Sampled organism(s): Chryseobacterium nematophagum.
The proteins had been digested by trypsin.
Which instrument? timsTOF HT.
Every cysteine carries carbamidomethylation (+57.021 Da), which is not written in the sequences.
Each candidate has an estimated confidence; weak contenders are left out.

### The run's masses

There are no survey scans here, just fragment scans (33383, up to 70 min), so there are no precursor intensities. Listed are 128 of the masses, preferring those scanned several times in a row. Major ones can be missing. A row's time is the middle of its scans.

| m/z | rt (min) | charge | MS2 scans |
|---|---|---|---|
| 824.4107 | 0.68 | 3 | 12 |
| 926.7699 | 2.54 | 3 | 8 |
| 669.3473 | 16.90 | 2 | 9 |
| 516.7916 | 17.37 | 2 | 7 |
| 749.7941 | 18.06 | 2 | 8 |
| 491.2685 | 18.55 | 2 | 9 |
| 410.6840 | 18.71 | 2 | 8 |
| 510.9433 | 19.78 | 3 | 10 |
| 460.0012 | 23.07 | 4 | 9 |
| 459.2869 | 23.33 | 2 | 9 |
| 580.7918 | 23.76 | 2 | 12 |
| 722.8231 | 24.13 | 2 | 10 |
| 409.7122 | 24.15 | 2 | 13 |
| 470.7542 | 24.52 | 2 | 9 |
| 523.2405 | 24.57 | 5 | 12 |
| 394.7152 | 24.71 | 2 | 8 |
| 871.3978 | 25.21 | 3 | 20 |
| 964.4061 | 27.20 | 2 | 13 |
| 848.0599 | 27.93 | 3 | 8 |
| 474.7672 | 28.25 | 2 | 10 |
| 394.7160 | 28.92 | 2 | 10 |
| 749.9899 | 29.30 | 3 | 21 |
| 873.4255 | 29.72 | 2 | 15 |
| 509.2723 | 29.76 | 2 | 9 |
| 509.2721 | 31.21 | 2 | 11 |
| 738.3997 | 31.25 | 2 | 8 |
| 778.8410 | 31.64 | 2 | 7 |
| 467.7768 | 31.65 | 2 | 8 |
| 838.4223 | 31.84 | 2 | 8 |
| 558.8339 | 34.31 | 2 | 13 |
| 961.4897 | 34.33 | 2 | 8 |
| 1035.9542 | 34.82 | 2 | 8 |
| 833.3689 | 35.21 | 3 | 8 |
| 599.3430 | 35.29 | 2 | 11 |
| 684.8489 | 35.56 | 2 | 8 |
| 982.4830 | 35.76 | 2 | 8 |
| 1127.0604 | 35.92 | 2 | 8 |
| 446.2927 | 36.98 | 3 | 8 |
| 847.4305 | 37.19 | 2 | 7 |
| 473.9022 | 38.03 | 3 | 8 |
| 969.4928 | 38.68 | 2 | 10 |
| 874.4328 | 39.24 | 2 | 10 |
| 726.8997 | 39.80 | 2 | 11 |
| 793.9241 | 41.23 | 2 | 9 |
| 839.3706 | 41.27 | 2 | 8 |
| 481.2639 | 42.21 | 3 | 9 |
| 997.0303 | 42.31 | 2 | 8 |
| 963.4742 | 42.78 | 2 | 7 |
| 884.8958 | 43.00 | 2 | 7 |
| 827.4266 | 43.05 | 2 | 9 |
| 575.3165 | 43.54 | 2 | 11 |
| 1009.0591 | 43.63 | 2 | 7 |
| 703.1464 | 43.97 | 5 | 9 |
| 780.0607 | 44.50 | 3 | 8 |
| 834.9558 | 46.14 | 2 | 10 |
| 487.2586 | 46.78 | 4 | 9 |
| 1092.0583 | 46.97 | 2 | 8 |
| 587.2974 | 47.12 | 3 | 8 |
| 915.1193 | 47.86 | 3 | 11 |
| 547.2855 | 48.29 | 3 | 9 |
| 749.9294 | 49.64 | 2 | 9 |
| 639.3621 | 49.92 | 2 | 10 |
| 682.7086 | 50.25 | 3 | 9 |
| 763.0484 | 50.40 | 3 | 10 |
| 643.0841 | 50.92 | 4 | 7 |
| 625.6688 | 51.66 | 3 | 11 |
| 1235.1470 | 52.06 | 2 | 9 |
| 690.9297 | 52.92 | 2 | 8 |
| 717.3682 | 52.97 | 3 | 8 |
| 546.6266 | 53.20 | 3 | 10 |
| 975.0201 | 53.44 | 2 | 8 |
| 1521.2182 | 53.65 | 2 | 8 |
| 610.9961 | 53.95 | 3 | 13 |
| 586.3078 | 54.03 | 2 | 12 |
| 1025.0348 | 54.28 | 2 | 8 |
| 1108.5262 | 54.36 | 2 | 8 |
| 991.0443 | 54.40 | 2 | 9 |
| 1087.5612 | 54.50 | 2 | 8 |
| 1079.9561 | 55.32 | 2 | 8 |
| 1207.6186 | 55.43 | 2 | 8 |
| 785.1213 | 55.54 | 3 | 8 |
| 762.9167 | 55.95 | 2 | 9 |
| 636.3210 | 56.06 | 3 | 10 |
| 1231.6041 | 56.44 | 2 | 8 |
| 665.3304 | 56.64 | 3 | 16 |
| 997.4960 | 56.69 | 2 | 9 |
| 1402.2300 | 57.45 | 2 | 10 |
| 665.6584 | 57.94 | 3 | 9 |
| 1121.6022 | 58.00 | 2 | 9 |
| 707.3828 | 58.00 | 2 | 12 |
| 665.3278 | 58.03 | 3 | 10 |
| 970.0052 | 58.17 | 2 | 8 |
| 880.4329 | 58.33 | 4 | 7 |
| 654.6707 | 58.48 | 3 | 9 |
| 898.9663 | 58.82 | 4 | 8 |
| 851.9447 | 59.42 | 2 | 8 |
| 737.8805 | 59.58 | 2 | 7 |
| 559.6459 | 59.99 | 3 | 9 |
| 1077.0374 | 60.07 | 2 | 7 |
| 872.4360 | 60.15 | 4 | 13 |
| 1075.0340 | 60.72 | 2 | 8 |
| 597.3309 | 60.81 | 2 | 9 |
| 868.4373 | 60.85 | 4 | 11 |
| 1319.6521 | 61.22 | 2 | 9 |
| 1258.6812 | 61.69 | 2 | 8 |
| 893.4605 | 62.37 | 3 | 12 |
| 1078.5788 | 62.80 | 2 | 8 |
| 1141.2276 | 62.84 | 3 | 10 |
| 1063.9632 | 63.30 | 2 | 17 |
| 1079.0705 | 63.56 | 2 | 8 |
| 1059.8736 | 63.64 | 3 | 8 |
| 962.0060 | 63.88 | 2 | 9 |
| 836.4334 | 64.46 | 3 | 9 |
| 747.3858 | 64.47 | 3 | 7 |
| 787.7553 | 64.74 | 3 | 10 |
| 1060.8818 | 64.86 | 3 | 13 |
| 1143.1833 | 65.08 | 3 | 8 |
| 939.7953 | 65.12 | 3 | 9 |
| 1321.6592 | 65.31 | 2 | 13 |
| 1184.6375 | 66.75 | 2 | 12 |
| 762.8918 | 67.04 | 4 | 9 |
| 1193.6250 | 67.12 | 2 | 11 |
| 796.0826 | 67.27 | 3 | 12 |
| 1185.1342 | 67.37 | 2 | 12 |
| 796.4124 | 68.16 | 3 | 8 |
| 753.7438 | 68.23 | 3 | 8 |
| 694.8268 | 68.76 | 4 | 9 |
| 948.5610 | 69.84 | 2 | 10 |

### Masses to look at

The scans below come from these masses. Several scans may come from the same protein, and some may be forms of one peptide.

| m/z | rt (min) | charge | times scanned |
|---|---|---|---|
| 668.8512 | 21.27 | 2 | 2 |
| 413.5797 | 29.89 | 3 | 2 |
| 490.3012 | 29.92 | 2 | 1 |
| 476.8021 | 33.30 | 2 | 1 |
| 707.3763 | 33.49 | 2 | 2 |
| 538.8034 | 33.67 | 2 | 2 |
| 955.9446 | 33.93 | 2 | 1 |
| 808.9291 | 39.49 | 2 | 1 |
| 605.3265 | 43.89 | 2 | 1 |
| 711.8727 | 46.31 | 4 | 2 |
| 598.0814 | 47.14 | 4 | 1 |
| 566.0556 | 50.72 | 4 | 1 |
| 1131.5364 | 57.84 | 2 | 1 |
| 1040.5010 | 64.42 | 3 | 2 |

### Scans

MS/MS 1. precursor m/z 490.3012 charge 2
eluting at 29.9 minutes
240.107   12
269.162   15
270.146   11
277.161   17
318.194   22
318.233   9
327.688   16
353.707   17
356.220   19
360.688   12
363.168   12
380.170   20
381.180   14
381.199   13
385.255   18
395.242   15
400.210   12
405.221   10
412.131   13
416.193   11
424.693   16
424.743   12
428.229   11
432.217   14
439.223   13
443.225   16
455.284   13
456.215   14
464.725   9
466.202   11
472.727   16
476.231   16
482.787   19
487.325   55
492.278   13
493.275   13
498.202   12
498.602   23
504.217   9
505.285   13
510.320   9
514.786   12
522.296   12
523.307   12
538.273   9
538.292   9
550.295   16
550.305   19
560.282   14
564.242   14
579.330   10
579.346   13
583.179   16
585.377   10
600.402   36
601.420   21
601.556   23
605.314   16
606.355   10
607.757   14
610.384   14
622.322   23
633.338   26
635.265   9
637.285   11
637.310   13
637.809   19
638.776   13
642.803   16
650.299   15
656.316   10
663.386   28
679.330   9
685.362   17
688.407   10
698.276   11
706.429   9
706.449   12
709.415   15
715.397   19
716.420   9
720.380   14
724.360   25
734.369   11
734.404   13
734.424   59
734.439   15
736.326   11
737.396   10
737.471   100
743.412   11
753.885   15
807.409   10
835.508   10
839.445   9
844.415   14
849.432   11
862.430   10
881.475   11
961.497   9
Explained peaks: y5 = 487.325 | b4 = 493.275 | b5 = 550.295 | y6 = 600.402 | b6 = 663.386 | a7 = 706.429 | b7-H2O = 716.420 | b7 = 734.424 | y7 = 737.471
First choice: LEHIGIAVK - very high, 99%
From: Methylmalonyl-CoA epimerase (mce, A0A3M7LE78)

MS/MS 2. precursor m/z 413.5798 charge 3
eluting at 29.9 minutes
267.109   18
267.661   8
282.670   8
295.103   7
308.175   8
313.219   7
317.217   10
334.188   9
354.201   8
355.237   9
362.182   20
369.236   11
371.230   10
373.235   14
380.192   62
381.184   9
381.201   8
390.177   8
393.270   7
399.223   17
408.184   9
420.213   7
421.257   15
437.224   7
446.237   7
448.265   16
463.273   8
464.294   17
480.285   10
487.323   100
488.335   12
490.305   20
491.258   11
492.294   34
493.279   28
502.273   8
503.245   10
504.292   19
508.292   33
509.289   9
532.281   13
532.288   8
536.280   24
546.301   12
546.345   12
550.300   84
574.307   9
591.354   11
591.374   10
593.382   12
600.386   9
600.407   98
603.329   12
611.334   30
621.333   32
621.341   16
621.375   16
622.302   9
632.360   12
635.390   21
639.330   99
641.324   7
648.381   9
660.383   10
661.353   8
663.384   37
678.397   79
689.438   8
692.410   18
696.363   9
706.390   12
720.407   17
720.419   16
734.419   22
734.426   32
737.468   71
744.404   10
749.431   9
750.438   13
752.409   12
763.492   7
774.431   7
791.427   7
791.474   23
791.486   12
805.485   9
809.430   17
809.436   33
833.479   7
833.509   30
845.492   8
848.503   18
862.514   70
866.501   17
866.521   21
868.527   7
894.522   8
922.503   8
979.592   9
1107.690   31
Compared with scan 1, this peptide measures about 259.13 Da heavier. Recurring here: that scan's y5, y6 and y7. Shifted by that mass: that scan's b4 to 752.409 (b6 here), b5 to 809.436 (b7 here), b6 to 922.503 (b8 here).
Explained peaks: y3 = 317.217 | internal LEH-H2O = 362.182 | y7++ = 369.236 | internal KLE = 371.230 | internal LEH = 380.192 | internal HIGI = 421.257 | y5 = 487.323 | y9++ = 490.305 | internal LEHI = 493.279 | b4 = 502.273 | y6 = 600.407 | a5 = 611.334 | b5-NH3 = 622.302 | b5 = 639.330 | y7 = 737.468 | b6 = 752.409 | b7-H2O = 791.427 | b7 = 809.436 | y8-H2O = 848.503 | y8 = 866.501 | a8 = 894.522 | b8 = 922.503 | y9 = 979.592 | y10 = 1107.690
First choice: MKLEHIGIAVK - very high, 99%
From: Methylmalonyl-CoA epimerase (mce, A0A3M7LE78)

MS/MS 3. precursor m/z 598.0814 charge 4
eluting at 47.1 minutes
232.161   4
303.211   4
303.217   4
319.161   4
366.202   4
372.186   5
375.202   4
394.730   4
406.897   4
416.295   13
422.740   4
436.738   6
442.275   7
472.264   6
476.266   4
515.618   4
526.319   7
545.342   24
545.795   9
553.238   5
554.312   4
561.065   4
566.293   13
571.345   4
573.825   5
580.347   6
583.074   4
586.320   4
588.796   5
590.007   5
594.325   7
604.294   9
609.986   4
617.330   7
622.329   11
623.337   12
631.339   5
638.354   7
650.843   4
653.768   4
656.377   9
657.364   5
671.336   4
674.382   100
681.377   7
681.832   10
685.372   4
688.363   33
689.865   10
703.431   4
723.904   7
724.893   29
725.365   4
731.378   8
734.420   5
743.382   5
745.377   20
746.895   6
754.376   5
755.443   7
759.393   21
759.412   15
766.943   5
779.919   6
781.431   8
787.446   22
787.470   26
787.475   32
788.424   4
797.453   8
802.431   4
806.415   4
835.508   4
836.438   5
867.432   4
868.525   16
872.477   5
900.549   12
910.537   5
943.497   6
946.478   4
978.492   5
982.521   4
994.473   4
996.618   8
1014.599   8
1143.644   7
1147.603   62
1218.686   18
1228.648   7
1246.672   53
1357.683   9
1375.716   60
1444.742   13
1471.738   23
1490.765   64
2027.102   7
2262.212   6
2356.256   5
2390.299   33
Explained peaks: y2 = 303.211 | b4 = 372.186 | internal AFGV = 375.202 | y3 = 416.295 | b8++ = 436.738 | y7-NH3++ = 442.275 | b9++ = 472.264 | y4 = 545.342 | b10++ = 545.795 | y15+++ = 590.007 | b6 = 622.329 | y5-H2O = 656.377 | y5-NH3 = 657.364 | y5 = 674.382 | b13++ = 688.363 | y12++ = 723.904 | b14++ = 745.377 | b7 = 759.393 | y13++ = 759.412 | y6 = 787.470 | b8 = 872.477 | y7 = 900.549 | b9 = 943.497 | b18-H2O++ = 978.492 | y8 = 1014.599 | y9 = 1143.644 | b11 = 1147.603 | b12-H2O = 1228.648 | b12 = 1246.672 | b13-H2O = 1357.683 | b13 = 1375.716 | b14-H2O = 1471.738
First choice: KGEGIHHLAFGVENILEEIKR - very high, 99%
From: Methylmalonyl-CoA epimerase (mce, A0A3M7LE78)

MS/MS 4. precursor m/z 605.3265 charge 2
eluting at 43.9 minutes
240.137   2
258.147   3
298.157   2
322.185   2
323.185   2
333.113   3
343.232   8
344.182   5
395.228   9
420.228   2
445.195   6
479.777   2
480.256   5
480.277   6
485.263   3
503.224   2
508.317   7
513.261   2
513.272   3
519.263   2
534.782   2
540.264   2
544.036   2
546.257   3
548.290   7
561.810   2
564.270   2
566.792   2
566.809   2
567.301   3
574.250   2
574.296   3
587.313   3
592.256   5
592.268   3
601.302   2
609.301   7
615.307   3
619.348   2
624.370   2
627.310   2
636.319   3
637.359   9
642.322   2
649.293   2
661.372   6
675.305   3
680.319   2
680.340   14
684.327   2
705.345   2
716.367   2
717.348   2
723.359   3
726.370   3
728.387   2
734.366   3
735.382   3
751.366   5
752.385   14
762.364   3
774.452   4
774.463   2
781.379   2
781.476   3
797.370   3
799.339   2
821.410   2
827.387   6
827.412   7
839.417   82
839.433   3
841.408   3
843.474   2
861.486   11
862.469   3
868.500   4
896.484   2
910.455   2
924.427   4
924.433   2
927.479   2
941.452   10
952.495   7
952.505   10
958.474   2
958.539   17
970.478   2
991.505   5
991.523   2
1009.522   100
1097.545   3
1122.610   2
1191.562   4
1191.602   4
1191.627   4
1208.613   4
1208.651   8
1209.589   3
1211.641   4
Explained peaks: b3-H2O = 240.137 | b3 = 258.147 | y3 = 395.228 | internal ISDE = 445.195 | y4 = 508.317 | y10++ = 561.810 | y5-H2O = 619.348 | y5 = 637.359 | b7-H2O = 684.327 | y6-H2O = 734.366 | y6 = 752.385 | y7-H2O = 821.410 | y7 = 839.417 | y8 = 952.495 | y9-H2O = 991.505 | y9 = 1009.522 | y10 = 1122.610
First choice: SLGISDELFTK - very high, 99%
From: Methylmalonyl-CoA epimerase (mce, A0A3M7LE78)

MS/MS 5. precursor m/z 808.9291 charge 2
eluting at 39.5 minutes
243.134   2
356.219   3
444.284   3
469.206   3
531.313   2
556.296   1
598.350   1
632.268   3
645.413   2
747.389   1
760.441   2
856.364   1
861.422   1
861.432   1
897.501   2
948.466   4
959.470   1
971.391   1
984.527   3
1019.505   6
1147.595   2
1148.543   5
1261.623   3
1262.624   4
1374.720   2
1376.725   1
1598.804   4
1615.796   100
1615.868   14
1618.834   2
Explained peaks: b2 = 243.134 | b3 = 356.219 | y4 = 444.284 | y5 = 531.313 | b5 = 598.350 | y7 = 747.389 | y8 = 861.432 | y9 = 948.466 | y10 = 1019.505 | y11 = 1148.543 | y12 = 1261.623 | y12 13C = 1262.624 | y13 = 1374.720
First choice: LELLEASNSESPISK - very high, 99%
From: Methylmalonyl-CoA epimerase (mce, A0A3M7LE78)

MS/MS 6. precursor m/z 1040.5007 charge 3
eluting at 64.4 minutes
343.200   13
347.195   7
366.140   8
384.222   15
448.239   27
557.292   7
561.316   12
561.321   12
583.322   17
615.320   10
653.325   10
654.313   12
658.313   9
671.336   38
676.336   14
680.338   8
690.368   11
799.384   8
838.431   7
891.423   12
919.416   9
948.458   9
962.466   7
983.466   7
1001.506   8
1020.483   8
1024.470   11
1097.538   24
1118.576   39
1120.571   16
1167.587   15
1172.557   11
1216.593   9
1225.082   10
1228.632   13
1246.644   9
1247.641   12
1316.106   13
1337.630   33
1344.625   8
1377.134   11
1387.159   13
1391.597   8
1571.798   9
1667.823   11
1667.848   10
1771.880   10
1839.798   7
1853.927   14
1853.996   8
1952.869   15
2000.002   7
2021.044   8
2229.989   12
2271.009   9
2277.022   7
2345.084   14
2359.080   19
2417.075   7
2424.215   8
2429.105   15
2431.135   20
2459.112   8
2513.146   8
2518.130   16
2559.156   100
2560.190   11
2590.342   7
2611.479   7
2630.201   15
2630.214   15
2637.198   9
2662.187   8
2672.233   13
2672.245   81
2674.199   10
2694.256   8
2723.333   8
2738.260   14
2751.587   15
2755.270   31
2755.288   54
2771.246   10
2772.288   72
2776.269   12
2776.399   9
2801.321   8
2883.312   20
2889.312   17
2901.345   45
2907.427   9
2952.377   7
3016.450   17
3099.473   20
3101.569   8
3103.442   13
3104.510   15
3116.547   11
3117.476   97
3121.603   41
Explained peaks: internal ITQ = 343.200 | y3 = 347.195 | b4 = 384.222 | y4 = 448.239 | y5 = 561.321 | b7-H2O = 653.325 | b7-NH3 = 654.313 | b7 = 671.336 | y6 = 690.368 | b10-NH3 = 983.466 | y10 = 1167.587 | y20++ = 1225.082 | b24++ = 1387.159 | b16 = 1839.798 | b17 = 1952.869 | b20 = 2359.080 | y20-H2O = 2431.135 | b22 = 2559.156 | b23 = 2672.233 | b24-H2O = 2755.270 | b25-H2O = 2883.312 | y25-NH3 = 2889.312 | b25 = 2901.345
First choice: NVGITDAPMTDYNFWNIYKDAEITQLS - high, 90%
From: Damage-inducible protein DinB (D1632_17015, A0A3M7L8Y2)
Likely also present: AGFYGGVFANIPVASSFSVQPEVLYNGAGAK [z=3] - y7 = 680.338 | b11 = 1097.538 | y12 = 1246.644 | b20 = 2000.002 | y20 = 2021.044

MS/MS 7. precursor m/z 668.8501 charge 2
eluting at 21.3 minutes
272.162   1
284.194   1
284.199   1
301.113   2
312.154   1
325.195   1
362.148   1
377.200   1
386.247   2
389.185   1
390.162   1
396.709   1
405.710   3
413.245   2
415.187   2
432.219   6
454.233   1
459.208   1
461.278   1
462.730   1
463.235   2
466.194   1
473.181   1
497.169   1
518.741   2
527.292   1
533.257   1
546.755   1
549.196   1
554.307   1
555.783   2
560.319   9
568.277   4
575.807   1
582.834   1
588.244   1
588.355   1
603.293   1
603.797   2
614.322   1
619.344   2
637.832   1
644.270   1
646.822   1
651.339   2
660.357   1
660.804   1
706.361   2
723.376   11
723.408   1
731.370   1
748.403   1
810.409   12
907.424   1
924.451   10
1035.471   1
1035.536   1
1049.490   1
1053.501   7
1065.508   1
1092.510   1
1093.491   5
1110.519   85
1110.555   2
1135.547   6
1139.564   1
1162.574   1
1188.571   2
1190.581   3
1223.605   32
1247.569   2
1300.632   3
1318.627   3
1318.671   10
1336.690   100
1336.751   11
Explained peaks: b3 = 284.199 | internal GEN = 301.113 | y6-H2O++ = 396.709 | y6++ = 405.710 | b4 = 413.245 | y3-NH3 = 415.187 | y3 = 432.219 | y7++ = 462.730 | y8-NH3++ = 518.741 | b5 = 527.292 | y9-H2O++ = 546.755 | y4 = 560.319 | y10-H2O++ = 603.293 | y10-NH3++ = 603.797 | b6 = 614.322 | y5-NH3 = 706.361 | y5 = 723.376 | y6 = 810.409 | y7-NH3 = 907.424 | y7 = 924.451 | y8-H2O = 1035.471 | y8 = 1053.501 | y9-H2O = 1092.510 | y9-NH3 = 1093.491 | y9 = 1110.519 | b10 = 1162.574 | y10 = 1223.605 | p = 1336.690
First choice: LLGENSYKQER - very high, 99%
From: Methylmalonyl-CoA epimerase (mce, A0A3M7LE78)

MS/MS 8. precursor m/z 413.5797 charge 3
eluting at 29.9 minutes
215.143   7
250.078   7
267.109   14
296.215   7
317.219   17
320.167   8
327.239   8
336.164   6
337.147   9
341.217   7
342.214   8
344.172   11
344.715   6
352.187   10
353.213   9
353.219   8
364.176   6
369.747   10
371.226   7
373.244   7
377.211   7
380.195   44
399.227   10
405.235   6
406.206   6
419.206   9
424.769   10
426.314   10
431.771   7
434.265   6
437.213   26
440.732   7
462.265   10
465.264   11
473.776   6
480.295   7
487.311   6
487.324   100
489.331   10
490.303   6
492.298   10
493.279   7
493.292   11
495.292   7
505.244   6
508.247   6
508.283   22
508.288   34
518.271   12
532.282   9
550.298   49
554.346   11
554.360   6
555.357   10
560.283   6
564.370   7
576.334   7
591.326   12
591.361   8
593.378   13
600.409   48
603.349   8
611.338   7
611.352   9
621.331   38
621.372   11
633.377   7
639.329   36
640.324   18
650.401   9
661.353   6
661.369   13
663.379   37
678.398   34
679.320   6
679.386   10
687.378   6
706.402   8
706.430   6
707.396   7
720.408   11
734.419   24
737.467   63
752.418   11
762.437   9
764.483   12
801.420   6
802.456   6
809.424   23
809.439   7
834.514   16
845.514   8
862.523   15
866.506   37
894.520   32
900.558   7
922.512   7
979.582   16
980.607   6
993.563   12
The same precursor as scan 2 and at about the same time. The peaks in common include that scan's b8, y3, y5, y6, y7, y8, y9 and y9++.
Explained peaks: y3 = 317.219 | b5++ = 320.167 | internal GIAV = 341.217 | internal KLE-H2O = 353.219 | internal KLE = 371.226 | internal LEH = 380.195 | internal EHIG = 437.213 | y5 = 487.324 | y9++ = 490.303 | internal LEHI = 493.279 | internal KLEH = 508.288 | y10++ = 554.346 | y6 = 600.409 | a5 = 611.338 | b5 = 639.329 | y7 = 737.467 | b6 = 752.418 | b7 = 809.439 | y8 = 866.506 | a8 = 894.520 | b8 = 922.512 | y9 = 979.582 | b9 = 993.563
First choice: MKLEHIGIAVK - very high, 99%
From: Methylmalonyl-CoA epimerase (mce, A0A3M7LE78)

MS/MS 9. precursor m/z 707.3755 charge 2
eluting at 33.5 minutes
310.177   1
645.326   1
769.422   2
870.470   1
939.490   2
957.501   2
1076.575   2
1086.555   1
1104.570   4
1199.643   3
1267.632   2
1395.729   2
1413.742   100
Explained peaks: y2 = 310.177 | y5 = 645.326 | b7 = 769.422 | b8 = 870.470 | b9-H2O = 939.490 | b9 = 957.501 | a10 = 1076.575 | b10-H2O = 1086.555 | b10 = 1104.570 | y10 = 1199.643 | b11 = 1267.632 | p = 1413.742
First choice: VDREGVITSFYK - very high, 99%
From: Methylmalonyl-CoA epimerase (mce, A0A3M7LE78)

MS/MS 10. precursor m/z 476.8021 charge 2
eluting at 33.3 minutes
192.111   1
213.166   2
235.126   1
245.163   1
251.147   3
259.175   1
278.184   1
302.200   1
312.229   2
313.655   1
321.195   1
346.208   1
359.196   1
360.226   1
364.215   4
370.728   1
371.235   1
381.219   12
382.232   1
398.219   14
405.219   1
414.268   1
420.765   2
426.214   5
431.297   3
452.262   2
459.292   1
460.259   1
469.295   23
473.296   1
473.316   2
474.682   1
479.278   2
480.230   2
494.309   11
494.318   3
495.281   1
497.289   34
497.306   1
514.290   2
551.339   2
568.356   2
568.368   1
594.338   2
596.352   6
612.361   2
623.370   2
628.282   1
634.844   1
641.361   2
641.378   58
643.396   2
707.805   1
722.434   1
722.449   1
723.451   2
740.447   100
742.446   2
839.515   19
Explained peaks: b3 = 312.229 | y5++ = 321.195 | internal VFL = 360.226 | y6++ = 370.728 | internal FLH = 398.219 | y4 = 494.309 | internal VFLH = 497.289 | y5 = 641.378 | y6 = 740.447 | y7 = 839.515
First choice: LVVFLHPK - very high, 99%
From: Methylmalonyl-CoA epimerase (mce, A0A3M7LE78)

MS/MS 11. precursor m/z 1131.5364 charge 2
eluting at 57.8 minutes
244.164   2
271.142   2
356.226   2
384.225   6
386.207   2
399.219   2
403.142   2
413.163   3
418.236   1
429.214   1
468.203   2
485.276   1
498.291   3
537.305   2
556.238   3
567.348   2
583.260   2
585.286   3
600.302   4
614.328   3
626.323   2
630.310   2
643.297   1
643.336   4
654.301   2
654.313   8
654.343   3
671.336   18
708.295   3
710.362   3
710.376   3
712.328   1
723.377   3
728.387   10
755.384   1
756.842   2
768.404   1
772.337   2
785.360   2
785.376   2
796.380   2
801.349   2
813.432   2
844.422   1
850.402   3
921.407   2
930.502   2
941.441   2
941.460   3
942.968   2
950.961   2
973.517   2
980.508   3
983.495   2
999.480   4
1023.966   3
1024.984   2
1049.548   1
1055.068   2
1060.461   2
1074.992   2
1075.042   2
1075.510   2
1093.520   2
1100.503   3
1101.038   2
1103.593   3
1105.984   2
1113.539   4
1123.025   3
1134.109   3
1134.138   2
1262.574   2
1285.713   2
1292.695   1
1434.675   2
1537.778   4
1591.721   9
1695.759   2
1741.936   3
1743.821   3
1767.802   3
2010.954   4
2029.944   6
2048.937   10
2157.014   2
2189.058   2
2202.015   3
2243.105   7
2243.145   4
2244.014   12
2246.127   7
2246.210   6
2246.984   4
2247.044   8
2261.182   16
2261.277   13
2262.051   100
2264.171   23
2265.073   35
Compared with scan 6, this peptide measures about 857.42 Da lighter. Shared peaks include that scan's b4 and b7. Shifted by that mass, divided by the ion's charge: that scan's y20++ to 796.380 (y12++ here).
Explained peaks: b3 = 271.142 | b4 = 384.225 | b5 = 485.276 | y4 = 537.305 | b6 = 600.302 | b7-NH3 = 654.313 | b7 = 671.336 | y5 = 723.377 | b8 = 768.404 | y12++ = 796.380 | y17++ = 1024.984 | p-NH3++ = 1123.025 | y9 = 1262.574 | y12 = 1591.721 | y17 = 2048.937 | p = 2262.051
First choice: NVGITDAPMTDYNFWNIYK - very high, 99%
From: Damage-inducible protein DinB (D1632_17015, A0A3M7L8Y2)

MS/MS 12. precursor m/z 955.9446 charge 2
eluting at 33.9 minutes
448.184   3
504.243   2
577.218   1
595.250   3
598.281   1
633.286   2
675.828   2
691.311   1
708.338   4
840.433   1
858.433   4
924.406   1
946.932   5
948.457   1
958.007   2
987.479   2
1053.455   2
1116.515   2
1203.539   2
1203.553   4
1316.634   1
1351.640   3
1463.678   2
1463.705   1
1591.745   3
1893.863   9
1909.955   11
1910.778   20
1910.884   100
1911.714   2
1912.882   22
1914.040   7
Explained peaks: b4 = 448.184 | y5 = 504.243 | b5 = 595.250 | y6 = 633.286 | b6-NH3 = 691.311 | b6 = 708.338 | y8 = 858.433 | b8 = 924.406 | p-H2O++ = 946.932 | y9 = 987.479 | b9 = 1053.455 | y10 = 1116.515 | y11 = 1203.553 | y12 = 1316.634 | y13 = 1463.705 | p = 1910.884
First choice: NGFEFISEEPKEGADNK - very high, 99%
From: Methylmalonyl-CoA epimerase (mce, A0A3M7LE78)

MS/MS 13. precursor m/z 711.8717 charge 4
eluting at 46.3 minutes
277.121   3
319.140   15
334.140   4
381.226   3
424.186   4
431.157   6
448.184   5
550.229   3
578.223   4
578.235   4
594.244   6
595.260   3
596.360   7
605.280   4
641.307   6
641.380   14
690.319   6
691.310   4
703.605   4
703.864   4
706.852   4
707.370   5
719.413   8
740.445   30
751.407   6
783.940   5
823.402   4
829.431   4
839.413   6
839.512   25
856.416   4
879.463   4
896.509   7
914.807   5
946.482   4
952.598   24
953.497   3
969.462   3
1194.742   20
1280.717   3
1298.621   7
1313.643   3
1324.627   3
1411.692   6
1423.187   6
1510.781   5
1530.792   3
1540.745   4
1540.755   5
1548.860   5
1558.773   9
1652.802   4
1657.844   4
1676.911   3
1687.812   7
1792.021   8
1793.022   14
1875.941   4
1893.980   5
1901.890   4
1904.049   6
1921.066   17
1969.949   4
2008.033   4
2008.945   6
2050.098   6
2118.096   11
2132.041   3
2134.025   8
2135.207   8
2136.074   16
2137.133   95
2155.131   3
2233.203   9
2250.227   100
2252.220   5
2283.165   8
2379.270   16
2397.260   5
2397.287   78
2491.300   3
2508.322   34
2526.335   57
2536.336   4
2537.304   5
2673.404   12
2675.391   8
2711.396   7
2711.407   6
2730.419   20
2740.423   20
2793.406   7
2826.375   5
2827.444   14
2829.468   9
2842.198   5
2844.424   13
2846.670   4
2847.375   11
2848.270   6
Against scan 12, this peptide measures about 933.58 Da heavier. Shared peaks include scan 12's b4 and b5. Moved by the same mass: that scan's y8 to 1792.021 (y16 here), y9 to 1921.066 (y17 here), y10 to 2050.098 (y18 here), y11 to 2137.133 (y19 here), y12 to 2250.227 (y20 here).
Explained peaks: internal FE = 277.121 | b3 = 319.140 | internal GFE = 334.140 | y3 = 381.226 | internal FEF = 424.186 | b4-NH3 = 431.157 | b4 = 448.184 | b5-NH3 = 578.223 | b5 = 595.260 | y5 = 641.380 | b6-H2O = 690.319 | b6-NH3 = 691.310 | p-H2O++++ = 707.370 | y13++ = 719.413 | y6 = 740.445 | y14++ = 783.940 | y7 = 839.512 | y16++ = 896.509 | y8 = 952.598 | y10 = 1194.742 | y14-H2O = 1548.860 | y16 = 1792.021 | y16 13C = 1793.022 | y17-NH3 = 1904.049 | y17 = 1921.066 | y18 = 2050.098 | y19 = 2137.133 | y20-NH3 = 2233.203 | y20 = 2250.227 | y21-H2O = 2379.270 | y21 = 2397.287 | y22-H2O = 2508.322 | y22 = 2526.335 | y23 = 2673.404 | y24 = 2730.419
First choice: NGFEFISEEPKEGADNKLVVFLHPK - very high, 99%
From: Methylmalonyl-CoA epimerase (mce, A0A3M7LE78)

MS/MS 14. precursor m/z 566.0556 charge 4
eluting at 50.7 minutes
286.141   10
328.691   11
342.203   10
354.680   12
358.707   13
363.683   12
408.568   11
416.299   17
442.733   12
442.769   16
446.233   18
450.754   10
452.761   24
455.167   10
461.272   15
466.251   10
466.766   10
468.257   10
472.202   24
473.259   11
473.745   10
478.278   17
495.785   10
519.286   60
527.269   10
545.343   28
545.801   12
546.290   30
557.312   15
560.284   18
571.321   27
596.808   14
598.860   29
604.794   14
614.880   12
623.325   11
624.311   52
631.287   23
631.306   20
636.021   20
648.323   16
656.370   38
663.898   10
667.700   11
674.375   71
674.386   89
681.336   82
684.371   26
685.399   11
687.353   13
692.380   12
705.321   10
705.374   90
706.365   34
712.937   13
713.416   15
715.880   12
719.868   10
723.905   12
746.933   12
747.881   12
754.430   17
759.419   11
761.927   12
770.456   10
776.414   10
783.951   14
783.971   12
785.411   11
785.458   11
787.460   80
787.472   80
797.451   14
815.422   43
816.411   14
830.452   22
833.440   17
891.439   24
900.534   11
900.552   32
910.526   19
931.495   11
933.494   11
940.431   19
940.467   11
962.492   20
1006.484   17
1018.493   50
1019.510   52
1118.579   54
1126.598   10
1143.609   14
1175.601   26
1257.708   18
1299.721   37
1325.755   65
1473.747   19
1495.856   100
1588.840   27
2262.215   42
Compared with scan 3, the neutral mass is about 128.10 Da lighter. The peaks in common include scan 3's y3, y4, y5, y6, y7, y12++ and y13++. Shifted by that mass, divided by the ion's charge: that scan's b7 to 631.287 (b6 here), b11 to 1019.510 (b10 here), b12 to 1118.579 (b11 here), b13++ to 624.311 (b12++ here), b14++ to 681.336 (b13++ here).
Explained peaks: internal GVE = 286.141 | y5-H2O++ = 328.691 | b7-H2O++ = 363.683 | y3 = 416.299 | y4 = 545.343 | b12++ = 624.311 | b6 = 631.287 | y5-H2O = 656.370 | y5 = 674.386 | b13++ = 681.336 | y18+++ = 692.380 | y12++ = 723.905 | y13++ = 759.419 | y6-NH3 = 770.456 | b15-H2O++ = 785.411 | y6 = 787.472 | b8 = 815.422 | y7 = 900.552 | b9 = 962.492 | b10 = 1019.510 | b11 = 1118.579 | y9-NH3 = 1126.598 | y11 = 1299.721
First choice: GEGIHHLAFGVENILEEIKR - very high, 99%
From: Methylmalonyl-CoA epimerase (mce, A0A3M7LE78)

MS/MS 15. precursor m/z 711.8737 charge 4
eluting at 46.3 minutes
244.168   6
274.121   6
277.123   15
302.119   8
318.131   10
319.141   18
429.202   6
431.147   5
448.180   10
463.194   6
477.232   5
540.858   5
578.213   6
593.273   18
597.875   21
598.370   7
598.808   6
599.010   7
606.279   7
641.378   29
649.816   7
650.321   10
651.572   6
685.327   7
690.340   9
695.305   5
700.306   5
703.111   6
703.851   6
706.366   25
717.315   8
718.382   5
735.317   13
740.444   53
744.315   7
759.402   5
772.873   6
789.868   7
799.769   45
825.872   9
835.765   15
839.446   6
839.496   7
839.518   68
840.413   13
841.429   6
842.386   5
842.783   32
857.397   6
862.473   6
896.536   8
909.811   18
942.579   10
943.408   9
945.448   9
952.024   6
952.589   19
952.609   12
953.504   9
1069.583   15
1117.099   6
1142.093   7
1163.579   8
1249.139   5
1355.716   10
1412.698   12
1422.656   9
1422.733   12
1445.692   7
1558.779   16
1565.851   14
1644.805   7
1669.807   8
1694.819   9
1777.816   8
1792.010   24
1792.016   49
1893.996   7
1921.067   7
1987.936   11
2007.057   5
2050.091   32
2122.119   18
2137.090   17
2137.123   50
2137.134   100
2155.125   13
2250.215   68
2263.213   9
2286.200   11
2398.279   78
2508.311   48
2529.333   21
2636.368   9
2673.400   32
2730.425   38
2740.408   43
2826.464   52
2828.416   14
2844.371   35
Same precursor as scan 13 and at about the same time. Shared peaks include that scan's y8, y16, y17, y18, y19, y20, y23 and y24.
Explained peaks: y2 = 244.168 | b3-NH3 = 302.119 | b3 = 319.141 | b4 = 448.180 | y9++ = 540.858 | y10++ = 597.875 | y5 = 641.378 | y6 = 740.444 | y21+++ = 799.769 | b15++ = 825.872 | y7 = 839.518 | y22+++ = 842.783 | y17-H2O++ = 952.024 | y8 = 952.589 | y20-NH3++ = 1117.099 | p++ = 1422.733 | y16 = 1792.010 | y17 = 1921.067 | b18-H2O = 1987.936 | y18 = 2050.091 | y19 = 2137.134 | y20 = 2250.215 | y22-H2O = 2508.311 | y23 = 2673.400 | y24 = 2730.425
First choice: NGFEFISEEPKEGADNKLVVFLHPK - very high, 99%
From: Methylmalonyl-CoA epimerase (mce, A0A3M7LE78)

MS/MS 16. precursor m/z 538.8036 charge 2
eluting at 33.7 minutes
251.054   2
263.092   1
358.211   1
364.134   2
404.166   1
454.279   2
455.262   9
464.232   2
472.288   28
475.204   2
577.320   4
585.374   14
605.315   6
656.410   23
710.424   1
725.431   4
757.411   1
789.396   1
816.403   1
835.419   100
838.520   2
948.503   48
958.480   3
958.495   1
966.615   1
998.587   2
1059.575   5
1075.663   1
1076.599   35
Explained peaks: y3-NH3 = 404.166 | y4-NH3 = 475.204 | b5 = 585.374 | b6 = 656.410 | y7 = 835.419 | y8 = 948.503
First choice: KLNKTADMR - moderate, 75%
From: Uncharacterized protein (D1632_05015, A0A3M7LFK6), if the peptide is right

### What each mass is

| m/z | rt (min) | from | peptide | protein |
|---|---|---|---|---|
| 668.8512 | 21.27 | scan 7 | LLGENSYKQER | mce |
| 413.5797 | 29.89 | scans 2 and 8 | MKLEHIGIAVK | mce |
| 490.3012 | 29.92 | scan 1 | LEHIGIAVK | mce |
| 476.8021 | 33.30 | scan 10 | LVVFLHPK | mce |
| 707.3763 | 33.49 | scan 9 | VDREGVITSFYK | mce |
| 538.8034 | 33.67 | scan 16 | KLNKTADMR (uncertain) | Uncharacterized protein (A0A3M7LFK6), if the peptide is right |
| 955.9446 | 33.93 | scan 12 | NGFEFISEEPKEGADNK | mce |
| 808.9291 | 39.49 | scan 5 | LELLEASNSESPISK | mce |
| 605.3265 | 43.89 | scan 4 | SLGISDELFTK | mce |
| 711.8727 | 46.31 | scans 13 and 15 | NGFEFISEEPKEGADNKLVVFLHPK | mce |
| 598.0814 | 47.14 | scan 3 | KGEGIHHLAFGVENILEEIKR | mce |
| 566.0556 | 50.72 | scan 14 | GEGIHHLAFGVENILEEIKR | mce |
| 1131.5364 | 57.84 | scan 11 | NVGITDAPMTDYNFWNIYK | Damage-inducible protein DinB (A0A3M7L8Y2) |
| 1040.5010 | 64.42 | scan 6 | NVGITDAPMTDYNFWNIYKDAEITQLS | Damage-inducible protein DinB (A0A3M7L8Y2) |

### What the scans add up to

- Scans 1, 2, 3, 4, 5, 7, 8, 9, 10, 12, 13, 14 and 15: 11 peptides of Methylmalonyl-CoA epimerase (mce, A0A3M7LE78). These scans cover residues 1-45, 51-65, 70-90 and 94-118 of its 132 residues.
- Scans 6 and 11: 2 peptides of Damage-inducible protein DinB (D1632_17015, A0A3M7L8Y2). These scans cover residues 146-172 of its 172 residues.